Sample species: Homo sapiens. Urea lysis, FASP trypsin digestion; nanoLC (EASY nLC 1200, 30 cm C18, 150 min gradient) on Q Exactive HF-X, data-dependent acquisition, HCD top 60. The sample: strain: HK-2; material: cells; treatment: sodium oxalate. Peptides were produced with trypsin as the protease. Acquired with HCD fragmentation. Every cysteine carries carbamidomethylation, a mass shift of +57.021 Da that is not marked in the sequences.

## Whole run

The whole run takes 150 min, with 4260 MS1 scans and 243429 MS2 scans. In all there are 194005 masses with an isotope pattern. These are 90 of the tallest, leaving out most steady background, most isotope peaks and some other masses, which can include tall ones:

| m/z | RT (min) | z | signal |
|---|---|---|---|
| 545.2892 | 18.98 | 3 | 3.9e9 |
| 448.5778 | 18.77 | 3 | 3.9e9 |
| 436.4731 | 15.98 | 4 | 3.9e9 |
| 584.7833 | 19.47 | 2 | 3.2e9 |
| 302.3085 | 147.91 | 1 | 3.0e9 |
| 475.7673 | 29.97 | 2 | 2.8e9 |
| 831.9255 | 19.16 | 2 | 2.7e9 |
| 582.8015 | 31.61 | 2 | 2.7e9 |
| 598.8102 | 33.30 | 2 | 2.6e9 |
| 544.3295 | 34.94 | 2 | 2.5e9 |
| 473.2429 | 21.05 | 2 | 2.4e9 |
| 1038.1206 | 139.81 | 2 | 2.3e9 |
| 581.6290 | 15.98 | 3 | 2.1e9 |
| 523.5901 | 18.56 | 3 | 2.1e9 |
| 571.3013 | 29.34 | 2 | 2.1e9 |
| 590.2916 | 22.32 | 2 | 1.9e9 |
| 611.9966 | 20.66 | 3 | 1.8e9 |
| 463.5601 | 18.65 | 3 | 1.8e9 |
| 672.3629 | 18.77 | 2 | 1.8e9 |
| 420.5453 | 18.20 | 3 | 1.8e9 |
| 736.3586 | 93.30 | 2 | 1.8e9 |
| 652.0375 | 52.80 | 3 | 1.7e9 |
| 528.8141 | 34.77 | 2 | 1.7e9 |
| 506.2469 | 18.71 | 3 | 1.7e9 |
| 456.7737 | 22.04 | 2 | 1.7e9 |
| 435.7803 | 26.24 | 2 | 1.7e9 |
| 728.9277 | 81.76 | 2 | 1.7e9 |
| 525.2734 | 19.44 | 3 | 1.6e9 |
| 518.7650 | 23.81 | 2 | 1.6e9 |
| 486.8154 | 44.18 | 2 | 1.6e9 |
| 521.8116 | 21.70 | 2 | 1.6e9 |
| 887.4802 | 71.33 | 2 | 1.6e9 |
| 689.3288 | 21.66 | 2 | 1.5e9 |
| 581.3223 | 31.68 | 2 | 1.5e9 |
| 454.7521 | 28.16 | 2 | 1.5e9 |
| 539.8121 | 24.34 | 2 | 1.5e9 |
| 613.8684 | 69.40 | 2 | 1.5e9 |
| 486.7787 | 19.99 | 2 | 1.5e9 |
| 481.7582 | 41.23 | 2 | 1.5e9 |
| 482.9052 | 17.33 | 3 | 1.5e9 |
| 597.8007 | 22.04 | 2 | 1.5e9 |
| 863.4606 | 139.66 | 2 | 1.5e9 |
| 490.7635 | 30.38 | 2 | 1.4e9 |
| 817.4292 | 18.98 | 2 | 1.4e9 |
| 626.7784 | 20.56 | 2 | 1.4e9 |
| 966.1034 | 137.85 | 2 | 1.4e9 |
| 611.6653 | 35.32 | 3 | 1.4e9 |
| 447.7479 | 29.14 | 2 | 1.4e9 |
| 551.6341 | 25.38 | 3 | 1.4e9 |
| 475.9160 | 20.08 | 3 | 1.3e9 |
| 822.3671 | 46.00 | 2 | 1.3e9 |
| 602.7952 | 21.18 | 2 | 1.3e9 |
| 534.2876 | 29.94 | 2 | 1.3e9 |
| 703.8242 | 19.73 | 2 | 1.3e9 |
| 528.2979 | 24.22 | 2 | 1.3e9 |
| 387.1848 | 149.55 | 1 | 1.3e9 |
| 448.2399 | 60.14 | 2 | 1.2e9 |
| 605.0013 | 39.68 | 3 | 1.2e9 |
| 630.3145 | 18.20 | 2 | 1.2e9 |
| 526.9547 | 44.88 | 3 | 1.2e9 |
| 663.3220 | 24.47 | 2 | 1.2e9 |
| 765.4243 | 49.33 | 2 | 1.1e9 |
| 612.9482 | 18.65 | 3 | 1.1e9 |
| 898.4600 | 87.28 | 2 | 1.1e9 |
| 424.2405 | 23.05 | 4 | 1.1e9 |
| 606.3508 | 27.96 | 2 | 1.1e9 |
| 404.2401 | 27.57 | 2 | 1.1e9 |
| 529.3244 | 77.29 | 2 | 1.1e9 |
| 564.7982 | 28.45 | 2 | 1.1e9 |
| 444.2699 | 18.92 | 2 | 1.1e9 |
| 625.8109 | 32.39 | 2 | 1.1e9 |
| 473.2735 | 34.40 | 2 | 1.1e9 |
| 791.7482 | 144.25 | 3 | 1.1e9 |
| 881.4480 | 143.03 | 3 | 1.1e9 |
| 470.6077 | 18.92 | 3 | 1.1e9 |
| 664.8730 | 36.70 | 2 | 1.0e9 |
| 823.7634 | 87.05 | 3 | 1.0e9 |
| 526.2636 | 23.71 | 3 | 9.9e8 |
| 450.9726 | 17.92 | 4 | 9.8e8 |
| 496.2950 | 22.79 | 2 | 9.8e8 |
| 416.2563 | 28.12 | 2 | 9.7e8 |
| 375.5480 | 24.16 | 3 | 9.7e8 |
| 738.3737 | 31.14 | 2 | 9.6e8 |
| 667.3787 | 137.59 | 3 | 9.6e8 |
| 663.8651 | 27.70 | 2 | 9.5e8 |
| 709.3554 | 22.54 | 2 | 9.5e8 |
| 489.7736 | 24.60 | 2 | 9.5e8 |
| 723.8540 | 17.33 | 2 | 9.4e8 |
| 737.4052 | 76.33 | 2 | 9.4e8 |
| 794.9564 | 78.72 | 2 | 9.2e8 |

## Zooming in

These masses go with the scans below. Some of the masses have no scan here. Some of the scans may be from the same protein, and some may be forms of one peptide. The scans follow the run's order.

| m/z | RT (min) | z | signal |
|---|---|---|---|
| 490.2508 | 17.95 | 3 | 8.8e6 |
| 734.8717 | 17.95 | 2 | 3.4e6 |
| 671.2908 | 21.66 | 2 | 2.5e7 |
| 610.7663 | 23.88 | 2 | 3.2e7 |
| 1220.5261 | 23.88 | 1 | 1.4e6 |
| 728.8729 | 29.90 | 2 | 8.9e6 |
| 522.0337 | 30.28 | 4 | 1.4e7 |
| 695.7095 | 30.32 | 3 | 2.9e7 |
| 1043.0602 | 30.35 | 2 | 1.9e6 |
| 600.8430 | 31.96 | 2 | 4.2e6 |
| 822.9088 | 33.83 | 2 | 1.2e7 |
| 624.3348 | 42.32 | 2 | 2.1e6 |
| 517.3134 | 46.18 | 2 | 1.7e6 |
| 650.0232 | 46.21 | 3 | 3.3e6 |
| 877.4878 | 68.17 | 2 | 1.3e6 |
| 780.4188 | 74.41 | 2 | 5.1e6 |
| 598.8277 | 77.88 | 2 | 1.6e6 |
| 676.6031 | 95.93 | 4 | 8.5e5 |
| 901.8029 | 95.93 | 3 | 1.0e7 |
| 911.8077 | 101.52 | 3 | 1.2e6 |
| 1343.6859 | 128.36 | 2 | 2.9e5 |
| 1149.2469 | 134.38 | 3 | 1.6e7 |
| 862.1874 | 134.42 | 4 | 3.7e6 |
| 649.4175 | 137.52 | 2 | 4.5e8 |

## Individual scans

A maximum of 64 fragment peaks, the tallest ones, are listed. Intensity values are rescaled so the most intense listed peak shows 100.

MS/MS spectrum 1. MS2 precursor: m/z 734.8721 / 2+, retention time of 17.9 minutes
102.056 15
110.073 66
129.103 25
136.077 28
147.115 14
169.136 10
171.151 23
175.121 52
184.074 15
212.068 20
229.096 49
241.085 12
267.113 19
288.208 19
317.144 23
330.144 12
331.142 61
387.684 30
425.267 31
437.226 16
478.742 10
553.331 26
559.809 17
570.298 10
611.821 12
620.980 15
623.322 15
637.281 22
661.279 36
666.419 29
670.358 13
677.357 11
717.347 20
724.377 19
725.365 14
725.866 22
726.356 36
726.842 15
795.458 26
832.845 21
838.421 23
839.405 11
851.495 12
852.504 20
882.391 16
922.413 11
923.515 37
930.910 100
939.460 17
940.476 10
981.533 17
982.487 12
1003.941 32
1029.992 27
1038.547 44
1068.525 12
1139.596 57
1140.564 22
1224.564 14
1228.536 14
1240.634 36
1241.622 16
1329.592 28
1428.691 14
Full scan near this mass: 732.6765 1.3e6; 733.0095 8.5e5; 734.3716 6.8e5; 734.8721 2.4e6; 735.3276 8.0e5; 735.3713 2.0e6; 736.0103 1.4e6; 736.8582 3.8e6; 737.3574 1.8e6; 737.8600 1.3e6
Suggested sequence: NNTTDQELQHIR (prob. 0.99)
Source protein: Eukaryotic translation initiation factor 6 (EIF6, P56537)
Interpreted peaks: 102.06 -> Imm-E; 110.07 -> Imm-H; 175.12 -> y1; 212.07 -> b2-NH3; 229.10 -> b2; 288.21 -> y2; 330.14 -> b3; 425.27 -> y3; 553.33 -> y4; 570.30 -> y9^2+; 611.82 -> y10-H2O^2+; 666.42 -> y5; 725.87 -> precursor-H2O^2+; 726.36 -> precursor-NH3^2+; 795.46 -> y6; 923.52 -> y7; 1038.55 -> y8; 1139.60 -> y9; 1240.63 -> y10

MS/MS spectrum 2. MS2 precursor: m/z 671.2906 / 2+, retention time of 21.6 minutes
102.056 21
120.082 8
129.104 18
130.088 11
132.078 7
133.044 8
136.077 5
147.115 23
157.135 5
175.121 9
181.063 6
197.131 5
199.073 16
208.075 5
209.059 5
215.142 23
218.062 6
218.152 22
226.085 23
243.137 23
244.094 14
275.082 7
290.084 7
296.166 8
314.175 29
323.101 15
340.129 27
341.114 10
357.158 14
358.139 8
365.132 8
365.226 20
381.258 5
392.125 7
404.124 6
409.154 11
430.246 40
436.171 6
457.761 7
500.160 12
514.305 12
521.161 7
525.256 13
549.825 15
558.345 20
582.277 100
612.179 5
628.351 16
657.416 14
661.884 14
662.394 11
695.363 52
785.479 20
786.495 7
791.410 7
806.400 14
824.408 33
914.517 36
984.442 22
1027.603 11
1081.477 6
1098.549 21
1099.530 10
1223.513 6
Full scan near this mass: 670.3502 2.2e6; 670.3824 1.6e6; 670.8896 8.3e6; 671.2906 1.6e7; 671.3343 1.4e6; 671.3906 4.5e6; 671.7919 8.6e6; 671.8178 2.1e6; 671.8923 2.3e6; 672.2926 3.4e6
Suggested sequence: ENNCEIGCFAK (prob. 0.99)
Source protein: Eukaryotic translation initiation factor 6 (EIF6, P56537)
Interpreted peaks: 102.06 -> a1; 120.08 -> Imm-F; 129.10 -> y1-H2O; 130.09 -> y1-NH3; 133.04 -> Imm-C(cam); 147.12 -> y1; 215.14 -> EI-CO internal; 218.06 -> GC internal; 218.15 -> y2; 226.09 -> b2-H2O; 243.14 -> EI internal; 244.09 -> b2; 275.08 -> NC internal; 290.08 -> CE internal; 340.13 -> b3-H2O; 341.11 -> b3-NH3; 358.14 -> b3; 365.13 -> GCF internal; 365.23 -> y3; 436.17 -> GCFA internal; 500.16 -> b4-H2O; 525.26 -> y4; 582.28 -> y5; 695.36 -> y6; 806.40 -> y7-H2O; 824.41 -> y7; 984.44 -> y8

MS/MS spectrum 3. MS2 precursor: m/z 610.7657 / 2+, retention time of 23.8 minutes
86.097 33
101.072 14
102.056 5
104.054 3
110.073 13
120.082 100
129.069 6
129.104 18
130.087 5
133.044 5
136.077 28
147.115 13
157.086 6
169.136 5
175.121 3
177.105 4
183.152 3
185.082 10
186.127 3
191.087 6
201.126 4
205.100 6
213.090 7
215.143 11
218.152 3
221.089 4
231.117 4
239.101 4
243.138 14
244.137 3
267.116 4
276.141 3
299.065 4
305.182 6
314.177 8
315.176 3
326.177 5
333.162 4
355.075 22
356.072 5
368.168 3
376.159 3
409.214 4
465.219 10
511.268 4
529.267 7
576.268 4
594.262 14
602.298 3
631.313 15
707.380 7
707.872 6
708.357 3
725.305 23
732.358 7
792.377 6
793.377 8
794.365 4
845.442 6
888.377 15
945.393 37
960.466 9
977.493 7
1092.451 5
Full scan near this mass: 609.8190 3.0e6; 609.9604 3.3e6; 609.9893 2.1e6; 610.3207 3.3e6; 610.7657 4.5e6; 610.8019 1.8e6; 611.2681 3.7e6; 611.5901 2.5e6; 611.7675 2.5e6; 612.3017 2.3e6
Suggested sequence: GAFGYMECSAK (prob. 0.99)
Source protein: Transforming protein RhoA (RHOA, P61586)
Interpreted peaks: 101.07 -> a2; 102.06 -> Imm-E; 104.05 -> Imm-M; 120.08 -> Imm-F; 129.07 -> b2; 129.10 -> y1-H2O; 130.09 -> y1-NH3; 133.04 -> Imm-C(cam); 136.08 -> Imm-Y; 147.12 -> y1; 177.11 -> FG-CO internal; 201.13 -> y2-NH3; 205.10 -> FG internal; 218.15 -> y2; 276.14 -> b3; 305.18 -> y3; 333.16 -> b4; 368.17 -> FGY internal; 465.22 -> y4; 594.26 -> y5; 725.31 -> y6; 888.38 -> y7; 945.39 -> y8; 1092.45 -> y9

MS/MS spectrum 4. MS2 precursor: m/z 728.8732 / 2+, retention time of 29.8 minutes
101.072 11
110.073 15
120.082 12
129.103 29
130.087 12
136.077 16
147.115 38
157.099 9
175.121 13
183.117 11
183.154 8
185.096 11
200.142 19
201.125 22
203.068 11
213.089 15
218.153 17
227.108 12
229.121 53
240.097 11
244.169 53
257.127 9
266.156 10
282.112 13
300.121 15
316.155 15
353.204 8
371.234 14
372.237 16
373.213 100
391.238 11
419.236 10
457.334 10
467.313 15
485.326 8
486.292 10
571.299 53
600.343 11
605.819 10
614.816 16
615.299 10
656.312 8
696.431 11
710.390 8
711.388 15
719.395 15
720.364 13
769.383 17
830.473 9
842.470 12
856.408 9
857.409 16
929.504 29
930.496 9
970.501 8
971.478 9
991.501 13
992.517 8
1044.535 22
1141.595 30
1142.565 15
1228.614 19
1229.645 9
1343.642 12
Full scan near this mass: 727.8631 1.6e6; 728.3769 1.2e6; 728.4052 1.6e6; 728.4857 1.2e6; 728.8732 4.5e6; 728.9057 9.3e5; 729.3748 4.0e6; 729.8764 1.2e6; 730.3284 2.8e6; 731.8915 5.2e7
Suggested sequence: IDSPDSLENIPEK (prob. 0.99)
Source protein: Transforming protein RhoA (RHOA, P61586) (or a close relative)
Interpreted peaks: 129.10 -> y1-H2O; 130.09 -> y1-NH3; 147.12 -> y1; 157.10 -> SP-CO internal; 185.10 -> SP internal; 201.13 -> a2; 203.07 -> DS internal; 213.09 -> PD internal; 227.11 -> PE internal; 229.12 -> b2; 282.11 -> DSP-H2O internal; 300.12 -> DSP internal; 316.16 -> b3; 373.21 -> y3; 486.29 -> y4; 571.30 -> y10^2+; 600.34 -> y5; 614.82 -> y11^2+; 720.36 -> precursor-NH3^2+; 842.47 -> y7; 857.41 -> b8; 929.50 -> y8; 1044.54 -> y9; 1141.60 -> y10; 1228.61 -> y11; 1343.64 -> y12

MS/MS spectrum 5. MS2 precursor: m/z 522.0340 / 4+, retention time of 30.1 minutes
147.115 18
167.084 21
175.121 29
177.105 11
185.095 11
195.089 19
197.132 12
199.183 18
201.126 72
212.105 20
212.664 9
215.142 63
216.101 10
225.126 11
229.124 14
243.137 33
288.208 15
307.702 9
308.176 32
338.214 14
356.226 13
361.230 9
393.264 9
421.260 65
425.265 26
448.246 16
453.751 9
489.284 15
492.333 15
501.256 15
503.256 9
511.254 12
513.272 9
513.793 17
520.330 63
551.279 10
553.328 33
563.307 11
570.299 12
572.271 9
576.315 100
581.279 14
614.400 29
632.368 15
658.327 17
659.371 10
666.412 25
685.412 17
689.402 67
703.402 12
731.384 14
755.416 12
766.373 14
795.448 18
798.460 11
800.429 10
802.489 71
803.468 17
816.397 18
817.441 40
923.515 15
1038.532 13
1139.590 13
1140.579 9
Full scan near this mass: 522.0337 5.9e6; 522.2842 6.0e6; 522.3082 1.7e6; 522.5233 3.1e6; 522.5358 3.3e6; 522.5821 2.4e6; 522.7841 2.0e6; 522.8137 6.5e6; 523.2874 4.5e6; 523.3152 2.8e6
Compared with scan 1, this peptide measures about 616.38 Da heavier. Shared peaks include that scan's y3, y4, y5, y6, y7, y8, y9 and y9^2+.
Suggested sequence: HGLLVPNNTTDQELQHIR (prob. 0.99)
Source protein: Eukaryotic translation initiation factor 6 (EIF6, P56537)
Interpreted peaks: 175.12 -> y1; 195.09 -> b2; 288.21 -> y2; 308.18 -> b3; 393.26 -> a4; 421.26 -> b4; 425.27 -> y3; 453.75 -> y7-NH3^2+; 492.33 -> a5; 511.25 -> y8-NH3^2+; 520.33 -> b5; 553.33 -> y4; 570.30 -> y9^2+; 666.41 -> y5; 795.45 -> y6; 923.52 -> y7; 1038.53 -> y8; 1139.59 -> y9

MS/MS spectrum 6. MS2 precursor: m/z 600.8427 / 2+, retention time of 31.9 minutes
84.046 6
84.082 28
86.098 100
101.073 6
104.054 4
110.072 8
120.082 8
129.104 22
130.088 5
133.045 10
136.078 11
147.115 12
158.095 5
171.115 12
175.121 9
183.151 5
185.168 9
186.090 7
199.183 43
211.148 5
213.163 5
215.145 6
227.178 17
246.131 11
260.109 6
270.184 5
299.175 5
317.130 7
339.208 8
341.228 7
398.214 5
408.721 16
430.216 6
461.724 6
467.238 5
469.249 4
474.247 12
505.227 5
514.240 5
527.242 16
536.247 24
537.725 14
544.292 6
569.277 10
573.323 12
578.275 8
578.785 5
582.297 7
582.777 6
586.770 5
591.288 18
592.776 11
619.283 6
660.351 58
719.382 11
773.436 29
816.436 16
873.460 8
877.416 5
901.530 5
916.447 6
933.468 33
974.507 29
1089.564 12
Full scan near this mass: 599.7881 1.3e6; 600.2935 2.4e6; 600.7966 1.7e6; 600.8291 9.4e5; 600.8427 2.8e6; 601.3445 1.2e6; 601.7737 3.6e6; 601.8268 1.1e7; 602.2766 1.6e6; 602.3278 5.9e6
Suggested sequence: IITGPPEAQFK (prob. 0.99)
Source protein: Insulin-like growth factor 2 mRNA-binding protein 3 (IGF2BP3, O00425) (or a close relative)
Interpreted peaks: 84.05 -> Imm-E-H2O; 84.08 -> Imm-K-NH3; 86.10 -> Imm-L/I; 101.07 -> Imm-Q; 120.08 -> Imm-F; 129.10 -> y1-H2O; 130.09 -> y1-NH3; 147.12 -> y1; 199.18 -> a2; 227.18 -> b2; 408.72 -> y7^2+; 719.38 -> y6; 816.44 -> y7; 873.46 -> y8; 974.51 -> y9

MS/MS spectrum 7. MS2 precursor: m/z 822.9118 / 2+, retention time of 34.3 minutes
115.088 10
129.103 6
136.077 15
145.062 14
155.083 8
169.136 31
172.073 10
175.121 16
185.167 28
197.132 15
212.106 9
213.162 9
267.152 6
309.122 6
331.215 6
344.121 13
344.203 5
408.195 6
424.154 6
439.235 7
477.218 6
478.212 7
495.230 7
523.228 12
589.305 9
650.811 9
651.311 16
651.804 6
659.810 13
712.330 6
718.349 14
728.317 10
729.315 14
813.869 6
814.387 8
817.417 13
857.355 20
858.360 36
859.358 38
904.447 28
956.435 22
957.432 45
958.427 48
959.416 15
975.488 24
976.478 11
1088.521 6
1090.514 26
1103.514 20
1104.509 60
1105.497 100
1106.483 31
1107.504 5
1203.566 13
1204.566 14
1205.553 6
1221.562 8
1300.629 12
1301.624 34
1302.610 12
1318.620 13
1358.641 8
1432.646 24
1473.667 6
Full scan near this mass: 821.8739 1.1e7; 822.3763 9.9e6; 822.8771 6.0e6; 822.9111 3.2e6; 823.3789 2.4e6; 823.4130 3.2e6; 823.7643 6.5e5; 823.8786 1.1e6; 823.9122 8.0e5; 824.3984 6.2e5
Suggested sequence: LVGGPMDASVEEEGVR (prob. 0.99)
Source protein: Cystatin-C (CST3, P01034)
Interpreted peaks: 175.12 -> y1; 185.17 -> a2; 212.11 -> GGP internal; 213.16 -> b2; 331.22 -> y3; 589.31 -> y5; 650.81 -> y12-H2O^2+; 659.81 -> y12^2+; 718.35 -> y6; 814.39 -> precursor-NH3^2+; 817.42 -> y7; 904.45 -> y8; 975.49 -> y9; 1090.51 -> y10; 1203.57 -> y11-H2O; 1204.57 -> y11-H2O 13C; 1221.56 -> y11; 1318.62 -> y12; 1432.65 -> y14

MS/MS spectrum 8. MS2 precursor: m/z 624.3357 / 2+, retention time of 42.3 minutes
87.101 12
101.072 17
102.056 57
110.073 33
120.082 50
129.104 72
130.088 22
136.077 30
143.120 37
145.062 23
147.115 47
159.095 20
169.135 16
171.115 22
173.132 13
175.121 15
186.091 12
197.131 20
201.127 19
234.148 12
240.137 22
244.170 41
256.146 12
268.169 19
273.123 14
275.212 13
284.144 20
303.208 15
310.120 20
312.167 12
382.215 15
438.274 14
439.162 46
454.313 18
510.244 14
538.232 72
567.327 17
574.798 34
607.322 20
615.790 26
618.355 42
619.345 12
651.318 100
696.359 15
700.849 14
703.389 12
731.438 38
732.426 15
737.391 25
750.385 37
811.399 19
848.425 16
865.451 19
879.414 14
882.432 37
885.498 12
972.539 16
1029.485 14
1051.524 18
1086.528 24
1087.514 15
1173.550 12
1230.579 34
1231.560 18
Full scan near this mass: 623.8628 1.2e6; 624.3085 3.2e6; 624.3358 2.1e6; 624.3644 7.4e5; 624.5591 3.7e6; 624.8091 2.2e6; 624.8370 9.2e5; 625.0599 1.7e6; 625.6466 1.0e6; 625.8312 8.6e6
Suggested sequence: VPWQGTMTLSK (prob. 0.99)
Source protein: Cystatin-C (CST3, P01034)
Interpreted peaks: 101.07 -> Imm-Q; 129.10 -> y1-H2O; 130.09 -> y1-NH3; 147.12 -> y1; 159.10 -> Imm-W; 169.14 -> a2; 197.13 -> b2; 234.15 -> y2; 574.80 -> y10^2+; 651.32 -> b6-H2O; 737.39 -> y7; 848.43 -> y8-NH3; 865.45 -> y8; 1051.52 -> y9

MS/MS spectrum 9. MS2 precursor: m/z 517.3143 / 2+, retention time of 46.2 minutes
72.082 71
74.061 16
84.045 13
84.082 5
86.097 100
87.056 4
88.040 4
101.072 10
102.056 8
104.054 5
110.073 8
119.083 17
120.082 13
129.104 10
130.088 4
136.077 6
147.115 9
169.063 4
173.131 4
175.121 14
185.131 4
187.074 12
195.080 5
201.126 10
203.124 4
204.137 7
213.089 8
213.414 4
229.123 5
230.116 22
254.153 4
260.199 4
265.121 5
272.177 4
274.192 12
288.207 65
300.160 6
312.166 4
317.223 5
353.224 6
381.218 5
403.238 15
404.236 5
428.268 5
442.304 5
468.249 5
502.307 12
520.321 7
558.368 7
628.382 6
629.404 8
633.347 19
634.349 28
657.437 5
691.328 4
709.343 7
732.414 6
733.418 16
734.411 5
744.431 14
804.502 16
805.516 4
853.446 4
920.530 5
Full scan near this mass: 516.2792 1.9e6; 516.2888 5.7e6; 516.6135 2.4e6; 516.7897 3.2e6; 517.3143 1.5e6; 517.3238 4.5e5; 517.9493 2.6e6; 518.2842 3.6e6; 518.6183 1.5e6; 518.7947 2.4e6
Suggested sequence: TQFVGAIIGK (prob. 0.85); something unlisted (prob. 0.15)
Source protein: Insulin-like growth factor 2 mRNA-binding protein 3 (IGF2BP3, O00425) (or a close relative)
Interpreted peaks: 72.08 -> Imm-V; 74.06 -> a1; 84.05 -> Imm-Q-NH3; 84.08 -> Imm-K-NH3; 86.10 -> Imm-L/I; 101.07 -> Imm-Q; 120.08 -> Imm-F; 129.10 -> y1-H2O; 130.09 -> y1-NH3; 147.12 -> y1; 204.14 -> y2; 213.09 -> b2-NH3; 230.12 -> b2; 317.22 -> y3; 558.37 -> y6; 657.44 -> y7; 804.50 -> y8

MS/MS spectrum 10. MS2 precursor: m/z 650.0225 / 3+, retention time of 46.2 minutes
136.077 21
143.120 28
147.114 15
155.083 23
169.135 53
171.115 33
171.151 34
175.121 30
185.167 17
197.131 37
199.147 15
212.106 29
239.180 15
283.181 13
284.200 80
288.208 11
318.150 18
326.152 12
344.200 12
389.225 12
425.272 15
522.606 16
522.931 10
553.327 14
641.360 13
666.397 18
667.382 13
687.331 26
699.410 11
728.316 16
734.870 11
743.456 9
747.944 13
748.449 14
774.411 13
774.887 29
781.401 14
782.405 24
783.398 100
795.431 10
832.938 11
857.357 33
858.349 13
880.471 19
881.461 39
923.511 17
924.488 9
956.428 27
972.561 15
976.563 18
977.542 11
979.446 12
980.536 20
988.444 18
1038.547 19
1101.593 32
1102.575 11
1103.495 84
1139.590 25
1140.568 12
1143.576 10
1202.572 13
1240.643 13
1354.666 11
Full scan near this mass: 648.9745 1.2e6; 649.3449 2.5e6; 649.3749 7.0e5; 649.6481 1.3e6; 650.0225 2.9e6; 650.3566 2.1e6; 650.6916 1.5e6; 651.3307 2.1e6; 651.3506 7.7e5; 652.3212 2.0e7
Compared with scan 5, this peptide measures about 137.06 Da lighter. Recurring here: that scan's y1, y2, y3, y4, y7, y8 and y9. Moved by the same mass: that scan's b3 to 171.12 (b2 here), b4 to 284.20 (b3 here).
Suggested sequence: GLLVPNNTTDQELQHIR (prob. 0.99)
Source protein: Eukaryotic translation initiation factor 6 (EIF6, P56537)
Interpreted peaks: 143.12 -> a2; 171.12 -> b2; 175.12 -> y1; 284.20 -> b3; 288.21 -> y2; 326.15 -> PNN internal; 389.23 -> y6-H2O^2+; 425.27 -> y3; 553.33 -> y4; 734.87 -> y12^2+; 774.89 -> y13-NH3^2+; 783.40 -> y13^2+; 832.94 -> y14^2+; 880.47 -> y15-H2O^2+; 923.51 -> y7; 1038.55 -> y8; 1139.59 -> y9; 1240.64 -> y10; 1354.67 -> y11

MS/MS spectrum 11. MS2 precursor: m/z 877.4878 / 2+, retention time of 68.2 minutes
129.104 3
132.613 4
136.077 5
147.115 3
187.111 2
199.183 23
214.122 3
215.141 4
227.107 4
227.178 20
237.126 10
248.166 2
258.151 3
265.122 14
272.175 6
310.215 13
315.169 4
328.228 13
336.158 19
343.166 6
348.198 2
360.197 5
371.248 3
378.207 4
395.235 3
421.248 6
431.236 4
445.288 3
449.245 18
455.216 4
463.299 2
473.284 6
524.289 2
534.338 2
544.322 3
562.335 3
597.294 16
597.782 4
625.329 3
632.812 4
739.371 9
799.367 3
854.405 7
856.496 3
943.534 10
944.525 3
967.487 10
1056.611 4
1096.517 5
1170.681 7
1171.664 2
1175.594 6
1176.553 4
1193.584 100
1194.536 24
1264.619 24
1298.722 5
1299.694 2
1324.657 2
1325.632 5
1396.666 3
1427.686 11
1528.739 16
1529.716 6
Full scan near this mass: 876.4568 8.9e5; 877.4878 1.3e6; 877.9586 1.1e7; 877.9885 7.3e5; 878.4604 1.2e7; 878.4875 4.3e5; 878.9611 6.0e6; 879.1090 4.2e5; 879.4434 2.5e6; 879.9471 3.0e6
Suggested sequence: VNELQNLSSAEVVVPR (prob. 0.90)
Source protein: Insulin-like growth factor 2 mRNA-binding protein 3 (IGF2BP3, O00425)
Interpreted peaks: 214.12 -> b2; 272.18 -> y2; 315.17 -> a3; 343.17 -> b3; 371.25 -> y3; 856.50 -> y8; 943.53 -> y9; 967.49 -> b9-H2O; 1056.61 -> y10; 1298.72 -> y12

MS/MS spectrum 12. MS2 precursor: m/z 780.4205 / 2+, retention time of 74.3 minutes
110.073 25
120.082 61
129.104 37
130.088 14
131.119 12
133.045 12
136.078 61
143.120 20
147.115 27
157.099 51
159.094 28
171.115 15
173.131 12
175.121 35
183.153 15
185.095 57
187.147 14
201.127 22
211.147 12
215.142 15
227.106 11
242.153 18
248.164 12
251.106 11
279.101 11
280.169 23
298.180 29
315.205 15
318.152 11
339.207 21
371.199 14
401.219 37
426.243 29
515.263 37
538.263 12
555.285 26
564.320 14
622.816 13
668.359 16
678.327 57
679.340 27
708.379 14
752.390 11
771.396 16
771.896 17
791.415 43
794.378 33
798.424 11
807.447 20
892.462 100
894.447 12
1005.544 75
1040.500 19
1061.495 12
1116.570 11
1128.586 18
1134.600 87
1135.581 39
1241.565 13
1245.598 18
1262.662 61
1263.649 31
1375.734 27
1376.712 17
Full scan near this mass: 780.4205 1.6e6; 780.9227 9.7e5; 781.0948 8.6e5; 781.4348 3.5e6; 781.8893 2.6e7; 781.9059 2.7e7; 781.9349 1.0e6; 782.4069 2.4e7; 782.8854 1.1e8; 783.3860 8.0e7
Suggested sequence: SPLQELTLYNPER (prob. 0.99)
Source protein: Insulin-like growth factor 2 mRNA-binding protein 3 (IGF2BP3, O00425)
Interpreted peaks: 136.08 -> Imm-Y; 157.10 -> a2; 175.12 -> y1; 183.15 -> PL-CO internal; 185.10 -> b2; 187.15 -> LT-CO internal; 211.15 -> PL internal; 215.14 -> LT internal; 227.11 -> PE internal; 242.15 -> LQ internal; 280.17 -> b3-H2O; 298.18 -> b3; 339.21 -> PLQ internal; 371.20 -> LQE internal; 401.22 -> y3; 426.24 -> b4; 515.26 -> y4; 538.26 -> b5-NH3; 555.29 -> b5; 622.82 -> y10-H2O^2+; 678.33 -> y5; 752.39 -> b7-NH3; 771.90 -> precursor-NH3^2+; 791.42 -> y6; 892.46 -> y7; 1005.54 -> y8; 1116.57 -> y9-H2O; 1134.60 -> y9; 1262.66 -> y10; 1375.73 -> y11

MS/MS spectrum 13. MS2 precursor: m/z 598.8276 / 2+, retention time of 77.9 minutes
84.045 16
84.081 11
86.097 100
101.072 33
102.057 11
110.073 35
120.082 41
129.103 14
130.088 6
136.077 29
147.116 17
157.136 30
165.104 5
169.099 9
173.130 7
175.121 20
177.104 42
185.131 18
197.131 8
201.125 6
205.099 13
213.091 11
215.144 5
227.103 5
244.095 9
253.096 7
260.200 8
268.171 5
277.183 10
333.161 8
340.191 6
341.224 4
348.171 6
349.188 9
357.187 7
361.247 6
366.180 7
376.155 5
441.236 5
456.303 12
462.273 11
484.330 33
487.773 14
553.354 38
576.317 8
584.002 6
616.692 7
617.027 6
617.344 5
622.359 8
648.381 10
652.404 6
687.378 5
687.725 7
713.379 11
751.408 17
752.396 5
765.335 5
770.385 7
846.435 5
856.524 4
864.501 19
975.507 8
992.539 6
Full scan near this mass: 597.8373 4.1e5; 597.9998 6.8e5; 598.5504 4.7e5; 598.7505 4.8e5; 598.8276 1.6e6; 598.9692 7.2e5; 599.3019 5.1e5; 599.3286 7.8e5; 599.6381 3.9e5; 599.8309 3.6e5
Suggested sequence: GFQLENFTLK (prob. 0.99)
Source protein: Insulin-like growth factor 2 mRNA-binding protein 3 (IGF2BP3, O00425)
Interpreted peaks: 84.05 -> Imm-E-H2O; 84.08 -> Imm-K-NH3; 86.10 -> Imm-L/I; 101.07 -> Imm-Q; 102.06 -> Imm-E; 120.08 -> Imm-F; 129.10 -> y1-H2O; 130.09 -> y1-NH3; 147.12 -> y1; 177.10 -> a2; 205.10 -> b2; 260.20 -> y2; 333.16 -> b3; 361.25 -> y3; 487.77 -> y8-H2O^2+; 622.36 -> y5; 751.41 -> y6; 864.50 -> y7; 975.51 -> y8-NH3; 992.54 -> y8

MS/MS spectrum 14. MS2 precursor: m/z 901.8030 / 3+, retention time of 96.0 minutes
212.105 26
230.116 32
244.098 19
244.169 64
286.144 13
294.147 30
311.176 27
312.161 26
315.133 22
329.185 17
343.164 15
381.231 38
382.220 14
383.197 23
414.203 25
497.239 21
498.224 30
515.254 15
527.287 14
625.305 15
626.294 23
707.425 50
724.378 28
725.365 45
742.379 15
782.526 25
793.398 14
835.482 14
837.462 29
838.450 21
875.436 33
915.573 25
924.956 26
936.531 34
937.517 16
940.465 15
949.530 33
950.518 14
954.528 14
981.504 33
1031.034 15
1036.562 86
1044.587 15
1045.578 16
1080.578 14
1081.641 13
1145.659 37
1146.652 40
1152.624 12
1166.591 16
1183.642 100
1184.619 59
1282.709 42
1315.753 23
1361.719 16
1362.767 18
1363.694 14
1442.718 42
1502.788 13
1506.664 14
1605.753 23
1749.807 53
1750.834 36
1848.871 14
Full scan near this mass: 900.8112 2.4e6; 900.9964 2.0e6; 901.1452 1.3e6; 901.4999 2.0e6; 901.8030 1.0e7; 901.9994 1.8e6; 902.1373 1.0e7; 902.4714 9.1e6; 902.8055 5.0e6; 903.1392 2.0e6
Suggested sequence: QTVADQVLVGSYCVFSNQGGLVHPK (prob. 0.99)
Source protein: Eukaryotic translation initiation factor 6 (EIF6, P56537)
Interpreted peaks: 212.11 -> b2-H2O; 230.12 -> b2; 244.17 -> y2; 286.14 -> VAD internal; 311.18 -> b3-H2O; 312.16 -> b3-NH3; 315.13 -> ADQ internal; 329.19 -> b3; 343.16 -> DQV internal; 381.23 -> y3; 383.20 -> b4-NH3; 414.20 -> VADQ internal; 497.24 -> b5-H2O; 498.22 -> b5-NH3; 515.25 -> b5; 625.31 -> b6-H2O; 626.29 -> b6-NH3; 707.43 -> y7; 724.38 -> b7-H2O; 725.37 -> b7-NH3; 742.38 -> b7; 835.48 -> y8; 837.46 -> b8-H2O; 838.45 -> b8-NH3; 875.44 -> y16^2+; 924.96 -> y17^2+; 936.53 -> b9-H2O; 937.52 -> b9-NH3; 949.53 -> y9; 954.53 -> b9; 981.50 -> y18^2+; 1031.03 -> y19^2+; 1036.56 -> y10; 1080.58 -> b11-H2O; 1166.59 -> y11-NH3; 1183.64 -> y11; 1282.71 -> y12; 1442.72 -> y13; 1605.75 -> y14; 1749.81 -> y16; 1848.87 -> y17

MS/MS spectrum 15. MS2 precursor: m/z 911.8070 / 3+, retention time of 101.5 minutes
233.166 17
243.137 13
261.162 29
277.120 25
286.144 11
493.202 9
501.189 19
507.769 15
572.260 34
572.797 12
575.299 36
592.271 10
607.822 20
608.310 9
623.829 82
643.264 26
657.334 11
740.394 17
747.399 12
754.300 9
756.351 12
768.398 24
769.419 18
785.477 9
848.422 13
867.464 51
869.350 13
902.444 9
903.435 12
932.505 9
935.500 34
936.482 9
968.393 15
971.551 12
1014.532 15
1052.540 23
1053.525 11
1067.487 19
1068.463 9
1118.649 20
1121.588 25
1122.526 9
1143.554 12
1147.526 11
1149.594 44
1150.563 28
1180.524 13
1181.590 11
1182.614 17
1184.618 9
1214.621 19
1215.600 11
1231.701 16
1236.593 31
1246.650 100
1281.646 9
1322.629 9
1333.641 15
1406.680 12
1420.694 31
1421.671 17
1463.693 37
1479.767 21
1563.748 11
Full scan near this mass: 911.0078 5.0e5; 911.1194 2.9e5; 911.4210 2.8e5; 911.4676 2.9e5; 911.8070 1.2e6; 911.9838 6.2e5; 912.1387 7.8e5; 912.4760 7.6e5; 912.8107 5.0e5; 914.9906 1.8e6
Suggested sequence: VPSQADVAVFEAVSSPPPADLCHALR (prob. 0.90)
Source protein: Elongation factor 1-beta (EEF1B2, P24534)
Interpreted peaks: 286.14 -> ADV internal; 575.30 -> y10^2+; 623.83 -> y11^2+; 768.40 -> b8; 769.42 -> y6; 867.46 -> b9; 1014.53 -> b10; 1052.54 -> y9; 1149.59 -> y10; 1214.62 -> b12; 1246.65 -> y11; 1420.69 -> y13

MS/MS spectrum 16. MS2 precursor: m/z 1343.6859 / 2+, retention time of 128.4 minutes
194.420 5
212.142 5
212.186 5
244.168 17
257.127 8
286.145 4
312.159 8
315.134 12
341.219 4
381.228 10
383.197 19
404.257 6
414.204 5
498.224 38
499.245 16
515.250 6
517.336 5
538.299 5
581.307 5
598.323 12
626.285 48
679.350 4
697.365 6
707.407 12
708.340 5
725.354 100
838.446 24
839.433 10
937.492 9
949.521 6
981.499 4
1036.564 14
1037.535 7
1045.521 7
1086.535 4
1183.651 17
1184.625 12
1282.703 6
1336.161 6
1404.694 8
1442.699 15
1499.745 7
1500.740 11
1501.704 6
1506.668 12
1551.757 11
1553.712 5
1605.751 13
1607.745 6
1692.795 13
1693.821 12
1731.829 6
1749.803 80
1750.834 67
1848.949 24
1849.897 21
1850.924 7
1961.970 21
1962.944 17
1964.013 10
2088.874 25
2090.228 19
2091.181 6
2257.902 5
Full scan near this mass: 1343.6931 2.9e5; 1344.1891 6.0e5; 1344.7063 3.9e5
Against scan 14, the neutral mass is about 17.03 Da lighter. Shared peaks include that scan's y3, y9, y10, y11, y12, y13, y16 and y18^2+. Moved by the same mass: scan 14's b3 to 312.16, b5 to 498.22, b7 to 725.35, b9 to 937.49.
Suggested sequence: (pyro)-QTVADQVLVGSYCVFSNQGGLVHPK (prob. 0.99)
Source protein: Eukaryotic translation initiation factor 6 (EIF6, P56537)
Interpreted peaks: 244.17 -> y2; 312.16 -> b3; 315.13 -> ADQ internal; 341.22 -> QVL internal; 381.23 -> y3; 383.20 -> b4; 414.20 -> VADQ internal; 498.22 -> b5; 626.29 -> b6; 707.41 -> y7; 708.34 -> b7-NH3; 725.35 -> b7; 838.45 -> b8; 937.49 -> b9; 949.52 -> y9; 981.50 -> y18^2+; 1036.56 -> y10; 1086.54 -> y20-NH3^2+; 1183.65 -> y11; 1282.70 -> y12; 1442.70 -> y13; 1692.80 -> y15; 1731.83 -> y16-H2O; 1749.80 -> y16; 1848.95 -> y17; 1961.97 -> y18; 1962.94 -> b18-NH3

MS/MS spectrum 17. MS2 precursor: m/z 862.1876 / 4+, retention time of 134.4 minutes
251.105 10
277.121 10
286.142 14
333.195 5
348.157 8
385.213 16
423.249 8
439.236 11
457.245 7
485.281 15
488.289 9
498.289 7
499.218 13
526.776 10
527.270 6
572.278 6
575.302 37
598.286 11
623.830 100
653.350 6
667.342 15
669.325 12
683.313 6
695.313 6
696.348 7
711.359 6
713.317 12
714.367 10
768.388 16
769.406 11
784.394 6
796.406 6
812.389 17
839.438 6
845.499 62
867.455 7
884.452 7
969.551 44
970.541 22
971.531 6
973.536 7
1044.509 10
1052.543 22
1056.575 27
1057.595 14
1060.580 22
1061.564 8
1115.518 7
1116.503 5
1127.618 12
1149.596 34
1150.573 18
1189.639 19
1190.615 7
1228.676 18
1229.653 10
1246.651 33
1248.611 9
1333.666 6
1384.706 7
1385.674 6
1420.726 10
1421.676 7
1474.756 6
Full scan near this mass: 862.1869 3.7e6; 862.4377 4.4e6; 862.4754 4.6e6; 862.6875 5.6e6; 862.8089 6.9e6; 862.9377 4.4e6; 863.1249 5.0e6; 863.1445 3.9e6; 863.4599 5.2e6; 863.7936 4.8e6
Compared with scan 15, the neutral mass is about 712.32 Da heavier. The peaks in common include that scan's y9, y10, y10^2+, y11 and y11^2+.
Suggested sequence: SYIEGYVPSQADVAVFEAVSSPPPADLCHALR (prob. 0.90)
Source protein: Elongation factor 1-beta (EEF1B2, P24534)
Interpreted peaks: 251.11 -> b2; 286.14 -> ADV internal; 348.16 -> FEA internal; 385.21 -> y6^2+; 499.22 -> PSQAD internal; 526.78 -> y9^2+; 575.30 -> y10^2+; 598.29 -> PSQADV internal; 623.83 -> y11^2+; 667.34 -> y12^2+; 695.31 -> b6-H2O; 713.32 -> b6; 784.39 -> a7; 812.39 -> b7; 884.45 -> y7; 1052.54 -> y9; 1149.60 -> y10; 1246.65 -> y11; 1333.67 -> y12; 1420.73 -> y13

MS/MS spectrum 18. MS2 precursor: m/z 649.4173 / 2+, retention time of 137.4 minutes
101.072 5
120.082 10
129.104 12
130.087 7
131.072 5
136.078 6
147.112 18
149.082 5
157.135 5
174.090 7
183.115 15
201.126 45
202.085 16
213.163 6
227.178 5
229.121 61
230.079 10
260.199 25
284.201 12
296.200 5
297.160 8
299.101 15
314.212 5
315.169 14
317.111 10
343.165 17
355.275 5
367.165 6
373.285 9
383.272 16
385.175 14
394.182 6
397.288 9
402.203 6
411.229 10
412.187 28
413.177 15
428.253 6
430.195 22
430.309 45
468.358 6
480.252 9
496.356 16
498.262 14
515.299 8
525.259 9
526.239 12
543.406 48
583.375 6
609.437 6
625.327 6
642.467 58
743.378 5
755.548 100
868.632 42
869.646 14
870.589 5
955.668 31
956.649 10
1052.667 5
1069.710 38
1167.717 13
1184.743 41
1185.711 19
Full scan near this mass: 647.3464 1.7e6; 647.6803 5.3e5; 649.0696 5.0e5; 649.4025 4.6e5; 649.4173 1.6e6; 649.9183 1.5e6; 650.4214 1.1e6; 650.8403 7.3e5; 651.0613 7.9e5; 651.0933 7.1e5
Suggested sequence: VILGEGKLDILK (prob. 0.70); LSLNVPSLKAKK (prob. 0.05); something unlisted (prob. 0.25)
Source protein: Caspase-8 (CASP8, Q14790), if the peptide is right
Interpreted peaks for the first candidate: 129.10 -> y1-H2O; 130.09 -> y1-NH3; 147.11 -> y1; 213.16 -> b2; 260.20 -> y2; 355.28 -> y3-H2O; 373.29 -> y3; 383.27 -> b4; 583.38 -> y5-H2O

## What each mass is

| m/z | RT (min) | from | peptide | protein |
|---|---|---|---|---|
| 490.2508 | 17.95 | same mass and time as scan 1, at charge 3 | NNTTDQELQHIR | EIF6 |
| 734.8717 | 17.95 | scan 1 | NNTTDQELQHIR | EIF6 |
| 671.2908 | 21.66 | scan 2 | ENNCEIGCFAK | EIF6 |
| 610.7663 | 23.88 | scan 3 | GAFGYMECSAK | RHOA |
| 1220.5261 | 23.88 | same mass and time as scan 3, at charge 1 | GAFGYMECSAK | RHOA |
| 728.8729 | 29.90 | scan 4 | IDSPDSLENIPEK | RHOA (or a close relative) |
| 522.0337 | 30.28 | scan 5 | HGLLVPNNTTDQELQHIR | EIF6 |
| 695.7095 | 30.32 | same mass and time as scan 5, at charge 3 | HGLLVPNNTTDQELQHIR | EIF6 |
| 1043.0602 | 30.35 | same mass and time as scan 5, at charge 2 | HGLLVPNNTTDQELQHIR | EIF6 |
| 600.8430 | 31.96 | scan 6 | IITGPPEAQFK | IGF2BP3 (or a close relative) |
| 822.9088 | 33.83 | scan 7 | LVGGPMDASVEEEGVR | CST3 |
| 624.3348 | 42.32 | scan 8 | VPWQGTMTLSK | CST3 |
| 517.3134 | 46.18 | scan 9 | TQFVGAIIGK | IGF2BP3 (or a close relative) |
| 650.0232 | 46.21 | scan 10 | GLLVPNNTTDQELQHIR | EIF6 |
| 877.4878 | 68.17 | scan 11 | VNELQNLSSAEVVVPR | IGF2BP3 |
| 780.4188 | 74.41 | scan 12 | SPLQELTLYNPER | IGF2BP3 |
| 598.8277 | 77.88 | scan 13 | GFQLENFTLK | IGF2BP3 |
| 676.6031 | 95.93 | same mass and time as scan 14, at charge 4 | QTVADQVLVGSYCVFSNQGGLVHPK | EIF6 |
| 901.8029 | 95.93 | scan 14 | QTVADQVLVGSYCVFSNQGGLVHPK | EIF6 |
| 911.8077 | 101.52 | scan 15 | VPSQADVAVFEAVSSPPPADLCHALR | EEF1B2 |
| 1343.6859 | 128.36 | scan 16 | (pyro)-QTVADQVLVGSYCVFSNQGGLVHPK | EIF6 |
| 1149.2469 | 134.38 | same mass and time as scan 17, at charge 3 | SYIEGYVPSQADVAVFEAVSSPPPADLCHALR | EEF1B2 |
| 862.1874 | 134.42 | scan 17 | SYIEGYVPSQADVAVFEAVSSPPPADLCHALR | EEF1B2 |
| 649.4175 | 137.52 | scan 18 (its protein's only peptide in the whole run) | VILGEGKLDILK (uncertain) | CASP8, if the peptide is right (rests on one peptide) |

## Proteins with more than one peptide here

- Scans 1, 2, 5, 10, 14 and 16: 5 peptides of Eukaryotic translation initiation factor 6 (EIF6, P56537). These scans cover residues 8-18, 68-85 and 140-164 of its 245 residues.
- Scans 3 and 4: 2 peptides of Transforming protein RhoA (RHOA, P61586). These scans cover residues 86-98 and 152-162 of its 193 residues. 1 of the peptides could also come from a close relative.
- Scans 6, 9, 11, 12 and 13: 5 peptides of Insulin-like growth factor 2 mRNA-binding protein 3 (IGF2BP3, O00425). These scans cover residues 141-150, 204-213, 313-325, 455-465 and 510-525 of its 579 residues. 2 of the peptides could also come from a close relative.
- Scans 7 and 8: 2 peptides of Cystatin-C (CST3, P01034). These scans cover residues 35-50 and 130-140 of its 146 residues.
- Scans 15 and 17: 2 peptides of Elongation factor 1-beta (EEF1B2, P24534). These scans cover residues 23-54 of its 225 residues.